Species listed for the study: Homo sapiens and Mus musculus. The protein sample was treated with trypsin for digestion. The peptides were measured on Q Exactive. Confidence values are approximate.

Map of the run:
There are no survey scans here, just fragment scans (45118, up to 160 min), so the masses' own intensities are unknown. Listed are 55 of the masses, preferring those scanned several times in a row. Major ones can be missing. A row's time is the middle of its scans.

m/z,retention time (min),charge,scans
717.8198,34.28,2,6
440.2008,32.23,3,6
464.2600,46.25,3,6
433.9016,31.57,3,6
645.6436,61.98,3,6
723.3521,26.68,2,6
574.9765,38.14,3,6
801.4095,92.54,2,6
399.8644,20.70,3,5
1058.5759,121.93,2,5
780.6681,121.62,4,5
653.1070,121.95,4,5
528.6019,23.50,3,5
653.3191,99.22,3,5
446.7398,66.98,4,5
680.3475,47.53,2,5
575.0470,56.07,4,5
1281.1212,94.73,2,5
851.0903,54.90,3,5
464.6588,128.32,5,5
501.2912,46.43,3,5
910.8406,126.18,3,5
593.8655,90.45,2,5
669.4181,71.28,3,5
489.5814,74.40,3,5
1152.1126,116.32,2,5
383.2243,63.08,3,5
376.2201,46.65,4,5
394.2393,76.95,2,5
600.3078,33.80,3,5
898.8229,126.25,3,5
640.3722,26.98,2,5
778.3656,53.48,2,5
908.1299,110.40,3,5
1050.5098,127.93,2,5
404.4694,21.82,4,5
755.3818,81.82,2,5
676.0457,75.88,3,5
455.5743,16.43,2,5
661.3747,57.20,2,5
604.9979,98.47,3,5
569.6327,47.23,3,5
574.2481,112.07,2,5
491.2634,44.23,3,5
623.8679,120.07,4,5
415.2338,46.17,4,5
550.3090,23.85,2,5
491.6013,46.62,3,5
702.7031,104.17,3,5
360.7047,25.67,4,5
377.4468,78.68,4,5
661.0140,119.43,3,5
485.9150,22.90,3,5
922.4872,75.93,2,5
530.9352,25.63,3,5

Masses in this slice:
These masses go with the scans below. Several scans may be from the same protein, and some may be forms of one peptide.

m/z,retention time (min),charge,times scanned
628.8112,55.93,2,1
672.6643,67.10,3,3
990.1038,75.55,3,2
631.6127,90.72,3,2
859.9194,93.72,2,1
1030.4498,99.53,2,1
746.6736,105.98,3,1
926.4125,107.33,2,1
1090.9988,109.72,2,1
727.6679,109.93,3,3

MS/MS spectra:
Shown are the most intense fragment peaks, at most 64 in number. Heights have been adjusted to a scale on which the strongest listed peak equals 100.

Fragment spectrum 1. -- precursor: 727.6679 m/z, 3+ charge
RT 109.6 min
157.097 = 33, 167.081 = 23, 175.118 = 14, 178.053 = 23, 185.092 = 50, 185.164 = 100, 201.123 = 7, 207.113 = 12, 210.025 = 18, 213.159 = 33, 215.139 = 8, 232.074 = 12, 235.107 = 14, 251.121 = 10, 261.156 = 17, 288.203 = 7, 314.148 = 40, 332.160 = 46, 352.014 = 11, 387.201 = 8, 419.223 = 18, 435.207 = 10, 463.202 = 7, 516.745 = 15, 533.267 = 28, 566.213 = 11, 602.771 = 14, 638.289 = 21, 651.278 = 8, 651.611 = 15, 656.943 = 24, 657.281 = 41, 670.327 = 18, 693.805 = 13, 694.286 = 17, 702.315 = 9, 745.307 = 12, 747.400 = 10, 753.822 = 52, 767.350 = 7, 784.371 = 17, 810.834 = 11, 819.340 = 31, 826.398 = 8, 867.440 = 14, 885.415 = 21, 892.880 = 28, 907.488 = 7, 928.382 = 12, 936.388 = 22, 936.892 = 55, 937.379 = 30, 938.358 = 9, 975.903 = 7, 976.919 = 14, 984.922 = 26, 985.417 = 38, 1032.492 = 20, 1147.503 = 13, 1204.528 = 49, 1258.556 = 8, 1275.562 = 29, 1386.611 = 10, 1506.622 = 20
What it could be:
  VIPSFMCQAGDFTNHNGTGGK - confident, 99%
Source protein: Peptidyl-prolyl cis-trans isomerase F, mitochondrial (PPIF, P30405)
Fragment ions: 157.097 is int PS-CO | 167.081 is int PS-H2O | 185.092 is int PS | 185.164 is a2 | 207.113 is int SF-CO | 213.159 is b2 | 232.074 is int CQ | 235.107 is int SF | 261.156 is y3 | 314.148 is int PSF-H2O | 332.160 is int PSF | 419.223 is y5 | 463.202 is int PSFM | 516.745 is y10^2 | 533.267 is y6 | 566.213 is int PSFMC | 602.771 is y12^2 | 638.289 is y13^2 | 656.943 is y19^3 | 657.281 is y19^3 13C | 670.327 is y7 | 693.805 is y14-NH3^2 | 702.315 is y14^2 | 745.307 is y15-NH3^2 | 753.822 is y15^2 | 767.350 is y8-NH3 | 784.371 is y8 | 810.834 is y16-NH3^2 | 819.340 is y16^2 | 885.415 is y9 | 892.880 is y17^2 | 936.388 is y18^2 | 975.903 is y19-H2O^2 | 984.922 is y19^2 | 985.417 is y19^2 13C | 1032.492 is y10 | 1147.503 is y11 | 1204.528 is y12 | 1258.556 is y13-NH3 | 1275.562 is y13 | 1386.611 is y14-NH3 | 1506.622 is y15

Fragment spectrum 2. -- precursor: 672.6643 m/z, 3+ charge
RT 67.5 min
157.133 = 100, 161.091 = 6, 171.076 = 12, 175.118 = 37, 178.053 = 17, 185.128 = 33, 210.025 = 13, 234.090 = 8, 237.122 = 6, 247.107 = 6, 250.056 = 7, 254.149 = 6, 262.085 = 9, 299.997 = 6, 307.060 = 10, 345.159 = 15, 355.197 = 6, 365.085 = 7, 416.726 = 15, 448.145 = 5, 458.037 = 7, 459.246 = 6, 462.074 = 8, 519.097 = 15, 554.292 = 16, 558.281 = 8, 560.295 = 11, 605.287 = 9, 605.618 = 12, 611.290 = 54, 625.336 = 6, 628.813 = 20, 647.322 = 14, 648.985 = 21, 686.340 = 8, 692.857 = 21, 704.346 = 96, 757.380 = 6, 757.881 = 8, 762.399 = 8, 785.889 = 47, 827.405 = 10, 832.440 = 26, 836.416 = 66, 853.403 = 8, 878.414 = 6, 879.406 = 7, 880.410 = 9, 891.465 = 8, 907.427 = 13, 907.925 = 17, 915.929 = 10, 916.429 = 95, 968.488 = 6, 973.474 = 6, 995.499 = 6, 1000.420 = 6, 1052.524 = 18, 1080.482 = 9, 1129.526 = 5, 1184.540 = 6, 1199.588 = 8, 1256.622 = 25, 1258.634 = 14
What it could be:
  ALC[+57.0215]TGEKGFGYKGSTFHR - confident, 99%
Source protein: Peptidyl-prolyl cis-trans isomerase F, mitochondrial (PPIF, P30405)
Fragment ions: 157.133 is a2 | 175.118 is y1 | 185.128 is b2 | 234.090 is int C[+57.0215]T-CO | 262.085 is int C[+57.0215]T | 345.159 is b3 | 416.726 is y7^2 | 459.246 is y3 | 560.295 is y4 | 611.290 is y16^3 | 628.813 is y11^2 | 647.322 is y5 | 648.985 is y17^3 | 686.340 is y6-H2O | 692.857 is y12^2 | 704.346 is y6 | 757.380 is y13^2 | 757.881 is y13^2 13C | 785.889 is y14^2 | 827.405 is y15-H2O^2 | 832.440 is y7 | 836.416 is y15^2 | 907.427 is y16-H2O^2 | 907.925 is y16-H2O^2 13C | 916.429 is y16^2 | 995.499 is y8 | 1052.524 is y9 | 1184.540 is b11 | 1199.588 is y10 | 1256.622 is y11

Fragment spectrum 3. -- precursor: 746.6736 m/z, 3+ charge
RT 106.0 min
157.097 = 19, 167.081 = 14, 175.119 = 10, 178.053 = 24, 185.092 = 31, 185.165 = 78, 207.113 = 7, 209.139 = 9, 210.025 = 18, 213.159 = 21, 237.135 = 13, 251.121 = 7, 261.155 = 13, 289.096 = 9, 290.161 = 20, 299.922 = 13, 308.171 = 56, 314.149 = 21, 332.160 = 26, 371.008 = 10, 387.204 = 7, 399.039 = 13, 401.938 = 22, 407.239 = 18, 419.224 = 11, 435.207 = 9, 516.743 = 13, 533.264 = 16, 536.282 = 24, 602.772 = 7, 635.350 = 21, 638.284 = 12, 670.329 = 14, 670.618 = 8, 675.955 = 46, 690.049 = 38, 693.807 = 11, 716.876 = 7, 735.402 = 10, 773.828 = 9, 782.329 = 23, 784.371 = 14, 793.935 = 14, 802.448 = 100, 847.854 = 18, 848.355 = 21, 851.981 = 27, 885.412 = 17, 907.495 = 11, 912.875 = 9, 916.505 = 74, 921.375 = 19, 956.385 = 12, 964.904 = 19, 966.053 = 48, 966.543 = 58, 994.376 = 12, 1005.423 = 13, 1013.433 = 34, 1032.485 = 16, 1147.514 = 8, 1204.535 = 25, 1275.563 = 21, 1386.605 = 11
Compared with scan 1, this peptide measures about 57.02 Da heavier. Shared peaks include scan 1's y9, y10, y10^2, y11, y12, y12^2, y13 and y13^2. Shifted by that mass, divided by the ion's charge: scan 1's y15^2 to 782.329, y16^2 to 847.854, y17^2 to 921.375, y18^2 to 964.904, y19^2 to 1013.433.
What it could be:
  VIPSFMC[+57.0215]QAGDFTNHNGTGGK - confident, 99%
Source protein: Peptidyl-prolyl cis-trans isomerase F, mitochondrial (PPIF, P30405)
Fragment ions: 185.165 is a2 | 213.159 is b2 | 261.155 is y3 | 314.149 is int PSF-H2O | 332.160 is int PSF | 419.224 is y5 | 516.743 is y10^2 | 533.264 is y6 | 602.772 is y12^2 | 638.284 is y13^2 | 670.329 is y7 | 675.955 is y19^3 | 693.807 is y14-NH3^2 | 773.828 is y15-NH3^2 | 782.329 is y15^2 | 784.371 is y8 | 847.854 is y16^2 | 848.355 is y16^2 13C | 885.412 is y9 | 912.875 is y17-NH3^2 | 921.375 is y17^2 | 956.385 is y18-NH3^2 | 964.904 is y18^2 | 1013.433 is y19^2 | 1032.485 is y10 | 1147.514 is y11 | 1204.535 is y12 | 1275.563 is y13 | 1386.605 is y14-NH3

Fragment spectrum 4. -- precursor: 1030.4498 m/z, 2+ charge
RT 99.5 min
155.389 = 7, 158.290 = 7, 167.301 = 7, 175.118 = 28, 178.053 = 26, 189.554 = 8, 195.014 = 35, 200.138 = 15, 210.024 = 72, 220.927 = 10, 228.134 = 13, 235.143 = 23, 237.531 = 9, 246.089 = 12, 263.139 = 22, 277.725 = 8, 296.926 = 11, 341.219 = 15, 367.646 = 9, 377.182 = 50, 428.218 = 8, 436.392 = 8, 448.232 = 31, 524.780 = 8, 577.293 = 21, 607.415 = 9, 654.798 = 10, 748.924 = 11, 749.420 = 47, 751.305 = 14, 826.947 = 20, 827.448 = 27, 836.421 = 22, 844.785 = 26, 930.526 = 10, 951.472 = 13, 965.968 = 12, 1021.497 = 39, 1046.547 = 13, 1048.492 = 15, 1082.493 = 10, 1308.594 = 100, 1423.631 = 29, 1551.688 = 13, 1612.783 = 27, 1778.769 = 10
What it could be:
  YVNMQDPEMDMKSVTDR picked at isotope +1 - confident, 99%
Source protein: NADH dehydrogenase [ubiquinone] iron-sulfur protein 8, mitochondrial (NDUFS8, O00217)
Fragment ions: 175.118 is y1 | 235.143 is a2 | 263.139 is b2 | 377.182 is b3 | 577.293 is y5 | 654.798 is y11^2 | 751.305 is b6 | 836.421 is y7 | 951.472 is y8 | 1082.493 is y9 | 1308.594 is y11 | 1423.631 is y12 | 1551.688 is y13 | 1778.769 is y15-H2O

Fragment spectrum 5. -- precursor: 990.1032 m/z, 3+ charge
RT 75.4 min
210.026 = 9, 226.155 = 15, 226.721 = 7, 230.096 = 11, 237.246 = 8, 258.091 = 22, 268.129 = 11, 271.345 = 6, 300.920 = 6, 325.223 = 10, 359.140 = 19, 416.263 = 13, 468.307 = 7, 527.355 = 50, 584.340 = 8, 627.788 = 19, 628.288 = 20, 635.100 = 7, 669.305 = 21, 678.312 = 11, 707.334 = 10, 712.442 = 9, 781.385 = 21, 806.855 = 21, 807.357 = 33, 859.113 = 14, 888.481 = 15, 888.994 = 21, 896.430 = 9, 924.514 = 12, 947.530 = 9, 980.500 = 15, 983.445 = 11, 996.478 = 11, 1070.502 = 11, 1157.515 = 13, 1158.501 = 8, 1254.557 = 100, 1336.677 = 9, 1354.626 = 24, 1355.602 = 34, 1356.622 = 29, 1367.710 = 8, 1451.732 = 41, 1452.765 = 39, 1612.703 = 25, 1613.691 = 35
What it could be: not identified

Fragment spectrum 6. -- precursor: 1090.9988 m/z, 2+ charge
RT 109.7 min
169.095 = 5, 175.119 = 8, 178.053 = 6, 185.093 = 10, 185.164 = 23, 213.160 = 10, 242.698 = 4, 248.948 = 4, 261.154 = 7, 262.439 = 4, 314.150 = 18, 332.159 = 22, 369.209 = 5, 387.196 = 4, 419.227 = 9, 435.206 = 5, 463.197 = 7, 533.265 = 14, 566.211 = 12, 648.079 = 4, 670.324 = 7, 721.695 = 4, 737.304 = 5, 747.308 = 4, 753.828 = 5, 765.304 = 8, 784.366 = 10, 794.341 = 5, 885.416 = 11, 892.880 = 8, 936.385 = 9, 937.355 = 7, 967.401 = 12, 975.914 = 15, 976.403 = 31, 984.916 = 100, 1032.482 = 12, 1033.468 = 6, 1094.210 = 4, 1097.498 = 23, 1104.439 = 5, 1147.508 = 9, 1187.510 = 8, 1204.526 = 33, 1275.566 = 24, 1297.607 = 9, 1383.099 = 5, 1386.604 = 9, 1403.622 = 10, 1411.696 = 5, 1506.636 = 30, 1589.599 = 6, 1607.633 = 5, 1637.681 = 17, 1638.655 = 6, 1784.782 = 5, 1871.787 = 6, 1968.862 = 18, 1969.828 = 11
Same neutral mass as scan 1, in a different charge state and at about the same time. Recurring here: scan 1's y11, y12, y13, y15, y15^2, y17^2, y18^2 and y19^2.
What it could be:
  VIPSFMCQAGDFTNHNGTGGK - confident, 99%
Source protein: Peptidyl-prolyl cis-trans isomerase F, mitochondrial (PPIF, P30405)
Fragment ions: 185.093 is int PS | 185.164 is a2 | 213.160 is b2 | 261.154 is y3 | 314.150 is int PSF-H2O | 332.159 is int PSF | 419.227 is y5 | 463.197 is int PSFM | 533.265 is y6 | 566.211 is int PSFMC | 670.324 is y7 | 753.828 is y15^2 | 784.366 is y8 | 885.416 is y9 | 892.880 is y17^2 | 936.385 is y18^2 | 975.914 is y19-H2O^2 | 976.403 is y19-NH3^2 | 984.916 is y19^2 | 1032.482 is y10 | 1147.508 is y11 | 1187.510 is y12-NH3 | 1204.526 is y12 | 1275.566 is y13 | 1386.604 is y14-NH3 | 1403.622 is y14 | 1506.636 is y15 | 1637.681 is y16 | 1871.787 is y18

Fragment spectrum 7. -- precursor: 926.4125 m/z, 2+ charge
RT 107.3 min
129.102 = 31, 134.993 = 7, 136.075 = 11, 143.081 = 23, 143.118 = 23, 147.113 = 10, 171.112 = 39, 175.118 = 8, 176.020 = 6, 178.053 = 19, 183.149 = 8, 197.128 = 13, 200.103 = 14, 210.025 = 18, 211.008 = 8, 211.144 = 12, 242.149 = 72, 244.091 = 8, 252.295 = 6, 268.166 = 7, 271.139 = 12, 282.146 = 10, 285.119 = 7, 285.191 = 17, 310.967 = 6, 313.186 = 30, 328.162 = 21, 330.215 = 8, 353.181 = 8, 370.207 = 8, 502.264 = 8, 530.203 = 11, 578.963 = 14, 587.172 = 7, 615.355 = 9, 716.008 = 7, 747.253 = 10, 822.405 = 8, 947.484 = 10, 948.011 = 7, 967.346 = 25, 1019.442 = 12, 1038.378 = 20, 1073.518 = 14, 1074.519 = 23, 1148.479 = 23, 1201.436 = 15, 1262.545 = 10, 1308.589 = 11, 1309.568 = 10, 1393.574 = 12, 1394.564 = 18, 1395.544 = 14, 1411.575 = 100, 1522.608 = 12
What it could be:
  GIAAQPLYAGYCNHENM - confident, 99%
Source protein: Beta-hexosaminidase subunit beta (HEXB, P07686)
Fragment ions: 136.075 is imm Y | 143.081 is int AA | 143.118 is a2 | 171.112 is b2 | 183.149 is int PL-CO | 200.103 is int AQ | 211.144 is int PL | 242.149 is b3 | 244.091 is int EN | 271.139 is int AAQ | 285.191 is a4 | 313.186 is b4 | 502.264 is int QPLY | 530.203 is y4 | 747.253 is y6 | 967.346 is y8 | 1038.378 is y9 | 1201.436 is y10 | 1393.574 is y12-H2O | 1411.575 is y12 | 1522.608 is y13-NH3

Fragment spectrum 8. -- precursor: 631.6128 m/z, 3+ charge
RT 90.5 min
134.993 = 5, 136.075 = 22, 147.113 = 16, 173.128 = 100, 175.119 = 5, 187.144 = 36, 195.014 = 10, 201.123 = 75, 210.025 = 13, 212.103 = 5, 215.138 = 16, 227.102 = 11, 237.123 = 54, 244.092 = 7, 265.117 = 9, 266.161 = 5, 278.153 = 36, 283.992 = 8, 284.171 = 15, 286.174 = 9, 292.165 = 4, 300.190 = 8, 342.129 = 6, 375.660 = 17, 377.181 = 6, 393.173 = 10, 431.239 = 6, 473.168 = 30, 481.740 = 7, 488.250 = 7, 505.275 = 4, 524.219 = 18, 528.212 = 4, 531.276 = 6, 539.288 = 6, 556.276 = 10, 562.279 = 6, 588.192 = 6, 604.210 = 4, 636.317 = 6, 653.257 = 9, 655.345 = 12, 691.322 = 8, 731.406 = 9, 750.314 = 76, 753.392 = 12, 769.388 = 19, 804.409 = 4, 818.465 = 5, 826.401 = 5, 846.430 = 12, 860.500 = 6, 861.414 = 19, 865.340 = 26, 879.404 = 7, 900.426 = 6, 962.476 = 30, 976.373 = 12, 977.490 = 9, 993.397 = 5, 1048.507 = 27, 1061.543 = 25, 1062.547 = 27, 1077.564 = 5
What it could be:
  TYKYVNMQDPEMDMK - confident, 99%
Source protein: NADH dehydrogenase [ubiquinone] iron-sulfur protein 8, mitochondrial (NDUFS8, O00217)
Fragment ions: 136.075 is imm Y | 147.113 is y1 | 237.123 is a2 | 265.117 is b2 | 278.153 is y2 | 342.129 is int DPE | 375.660 is y6^2 | 377.181 is int YVN | 473.168 is int DPEM | 505.275 is int KYVN | 524.219 is y4 | 556.276 is b4 | 604.210 is int PEMDM | 653.257 is y5 | 655.345 is b5 | 750.314 is y6 | 769.388 is b6 | 865.340 is y7 | 900.426 is b7 | 976.373 is y8-NH3 | 993.397 is y8

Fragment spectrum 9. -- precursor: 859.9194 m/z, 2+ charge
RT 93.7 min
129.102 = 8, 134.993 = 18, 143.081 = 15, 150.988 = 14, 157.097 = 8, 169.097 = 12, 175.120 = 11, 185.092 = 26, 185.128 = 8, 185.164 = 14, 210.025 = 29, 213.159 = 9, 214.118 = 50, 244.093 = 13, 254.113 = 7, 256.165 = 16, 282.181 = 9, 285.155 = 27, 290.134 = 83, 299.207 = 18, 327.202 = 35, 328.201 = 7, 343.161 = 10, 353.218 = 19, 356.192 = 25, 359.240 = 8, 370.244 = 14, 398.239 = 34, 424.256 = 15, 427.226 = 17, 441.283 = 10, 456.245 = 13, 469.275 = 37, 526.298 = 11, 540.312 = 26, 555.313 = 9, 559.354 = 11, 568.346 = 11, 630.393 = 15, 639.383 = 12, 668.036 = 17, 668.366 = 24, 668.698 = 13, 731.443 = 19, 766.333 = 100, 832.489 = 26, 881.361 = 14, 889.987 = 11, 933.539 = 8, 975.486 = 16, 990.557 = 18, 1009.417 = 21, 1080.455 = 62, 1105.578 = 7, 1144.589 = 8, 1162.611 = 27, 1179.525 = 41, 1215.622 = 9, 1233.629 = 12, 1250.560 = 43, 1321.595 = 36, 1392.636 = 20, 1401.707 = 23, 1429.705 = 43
What it could be:
  AAALAAAVAQDPAASGAPSS, carrying a sodium ion in place of a proton (+21.982 Da) at an undetermined site - fairly confident, 90%
Source protein: Large ribosomal subunit protein mL64 (GADD45GIP1, Q8TAE8)
Fragment ions: 143.081 is b2 | 157.097 is int PS-CO | 169.097 is int PA | 185.092 is int PS | 185.128 is int AL | 214.118 is b3 | 256.165 is int AAL | 290.134 is y3 | 299.207 is a4 | 327.202 is b4 | 343.161 is y4-H2O | 370.244 is a5 | 398.239 is b5 | 441.283 is a6 | 469.275 is b6 | 540.312 is b7 | 639.383 is b8 | 881.361 is y10 | 975.486 is b11 | 1009.417 is y11 | 1080.455 is y12 | 1179.525 is y13 | 1250.560 is y14 | 1321.595 is y15 | 1392.636 is y16 | 1401.707 is a17 | 1429.705 is b17

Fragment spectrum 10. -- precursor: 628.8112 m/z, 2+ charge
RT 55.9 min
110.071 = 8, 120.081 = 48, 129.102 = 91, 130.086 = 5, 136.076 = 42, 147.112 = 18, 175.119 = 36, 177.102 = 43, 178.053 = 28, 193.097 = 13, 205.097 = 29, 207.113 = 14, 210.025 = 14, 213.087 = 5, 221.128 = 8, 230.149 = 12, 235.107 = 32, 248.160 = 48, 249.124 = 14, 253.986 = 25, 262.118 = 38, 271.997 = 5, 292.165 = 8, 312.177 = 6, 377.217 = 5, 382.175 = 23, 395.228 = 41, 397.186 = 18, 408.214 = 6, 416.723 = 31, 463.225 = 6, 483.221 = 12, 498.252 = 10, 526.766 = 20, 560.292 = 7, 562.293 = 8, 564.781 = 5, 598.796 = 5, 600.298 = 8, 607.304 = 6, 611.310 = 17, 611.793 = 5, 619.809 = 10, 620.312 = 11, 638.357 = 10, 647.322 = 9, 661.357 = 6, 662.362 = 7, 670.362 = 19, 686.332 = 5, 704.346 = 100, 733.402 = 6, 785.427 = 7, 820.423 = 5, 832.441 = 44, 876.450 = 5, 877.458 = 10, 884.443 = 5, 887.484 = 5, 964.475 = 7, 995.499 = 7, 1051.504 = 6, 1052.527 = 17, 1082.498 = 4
Compared with scan 2, this peptide measures about 759.36 Da lighter. Shared peaks include scan 2's y1, y4, y5, y6, y7, y7^2, y8 and y9.
What it could be:
  GFGYKGSTFHR - confident, 99%
Source protein: Peptidyl-prolyl cis-trans isomerase F, mitochondrial (PPIF, P30405)
Fragment ions: 110.071 is imm H | 120.081 is imm F | 136.076 is imm Y | 175.119 is y1 | 177.102 is a2 | 205.097 is b2 | 221.128 is int TF-CO | 249.124 is int TF | 262.118 is b3 | 292.165 is int YK | 312.177 is y2 | 408.214 is y7-NH3^2 | 416.723 is y7^2 | 498.252 is y8^2 | 526.766 is y9^2 | 560.292 is y4 | 600.298 is y10^2 | 619.809 is p-H2O^2 | 620.312 is p-H2O^2 13C | 647.322 is y5 | 686.332 is y6-H2O | 704.346 is y6 | 832.441 is y7 | 995.499 is y8 | 1052.527 is y9 | 1082.498 is b10

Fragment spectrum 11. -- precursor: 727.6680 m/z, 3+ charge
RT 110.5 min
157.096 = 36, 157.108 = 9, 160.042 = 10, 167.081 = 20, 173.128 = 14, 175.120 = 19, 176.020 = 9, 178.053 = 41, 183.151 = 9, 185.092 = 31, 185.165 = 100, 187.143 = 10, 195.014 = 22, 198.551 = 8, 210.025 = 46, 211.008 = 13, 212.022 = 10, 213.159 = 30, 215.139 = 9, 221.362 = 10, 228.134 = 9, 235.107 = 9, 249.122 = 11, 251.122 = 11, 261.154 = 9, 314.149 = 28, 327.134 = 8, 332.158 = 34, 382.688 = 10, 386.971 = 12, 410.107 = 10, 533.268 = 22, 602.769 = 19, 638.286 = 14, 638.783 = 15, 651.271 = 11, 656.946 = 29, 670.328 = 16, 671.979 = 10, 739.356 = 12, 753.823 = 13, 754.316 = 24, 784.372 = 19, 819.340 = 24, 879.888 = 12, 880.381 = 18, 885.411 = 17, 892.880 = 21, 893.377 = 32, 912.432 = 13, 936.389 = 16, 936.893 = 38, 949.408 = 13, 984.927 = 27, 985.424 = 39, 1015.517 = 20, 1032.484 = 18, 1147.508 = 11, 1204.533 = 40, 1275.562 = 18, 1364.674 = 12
Same precursor as scan 1. Shared peaks include that scan's y13, y13^2, y15^2, y16^2, y17^2, y18^2, y19^2 and y19^3.
What it could be:
  VIPSFMCQAGDFTNHNGTGGK - confident, 99%
Source protein: Peptidyl-prolyl cis-trans isomerase F, mitochondrial (PPIF, P30405)
Fragment ions: 185.165 is a2 | 213.159 is b2 | 261.154 is y3 | 314.149 is int PSF-H2O | 332.158 is int PSF | 533.268 is y6 | 602.769 is y12^2 | 638.286 is y13^2 | 638.783 is y13^2 13C | 656.946 is y19^3 | 670.328 is y7 | 753.823 is y15^2 | 784.372 is y8 | 819.340 is y16^2 | 885.411 is y9 | 892.880 is y17^2 | 893.377 is y17^2 13C | 936.389 is y18^2 | 984.927 is y19^2 | 985.424 is y19^2 13C | 1032.484 is y10 | 1147.508 is y11 | 1204.533 is y12 | 1275.562 is y13

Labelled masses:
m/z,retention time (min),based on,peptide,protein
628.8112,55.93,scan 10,GFGYKGSTFHR,PPIF
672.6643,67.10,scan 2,ALC[+57.0215]TGEKGFGYKGSTFHR,PPIF
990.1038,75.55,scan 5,unassigned,-
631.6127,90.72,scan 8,TYKYVNMQDPEMDMK,NDUFS8
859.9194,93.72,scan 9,AAALAAAVAQDPAASGAPSS with a sodium ion in place of a proton (+21.982 Da) (unlocalised),GADD45GIP1
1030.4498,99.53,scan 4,YVNMQDPEMDMKSVTDR picked at isotope +1,NDUFS8
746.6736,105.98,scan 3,VIPSFMC[+57.0215]QAGDFTNHNGTGGK,PPIF
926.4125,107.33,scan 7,GIAAQPLYAGYCNHENM,HEXB
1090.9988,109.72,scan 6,VIPSFMCQAGDFTNHNGTGGK,PPIF
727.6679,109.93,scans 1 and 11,VIPSFMCQAGDFTNHNGTGGK,PPIF

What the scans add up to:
- Scans 1, 2, 3, 6, 10 and 11: 3 peptides of Peptidyl-prolyl cis-trans isomerase F, mitochondrial (PPIF, P30405). These scans cover residues 80-118 of its 207 residues.
- Scans 4 and 8: 2 peptides of NADH dehydrogenase [ubiquinone] iron-sulfur protein 8, mitochondrial (NDUFS8, O00217). These scans cover residues 35-54 of its 210 residues.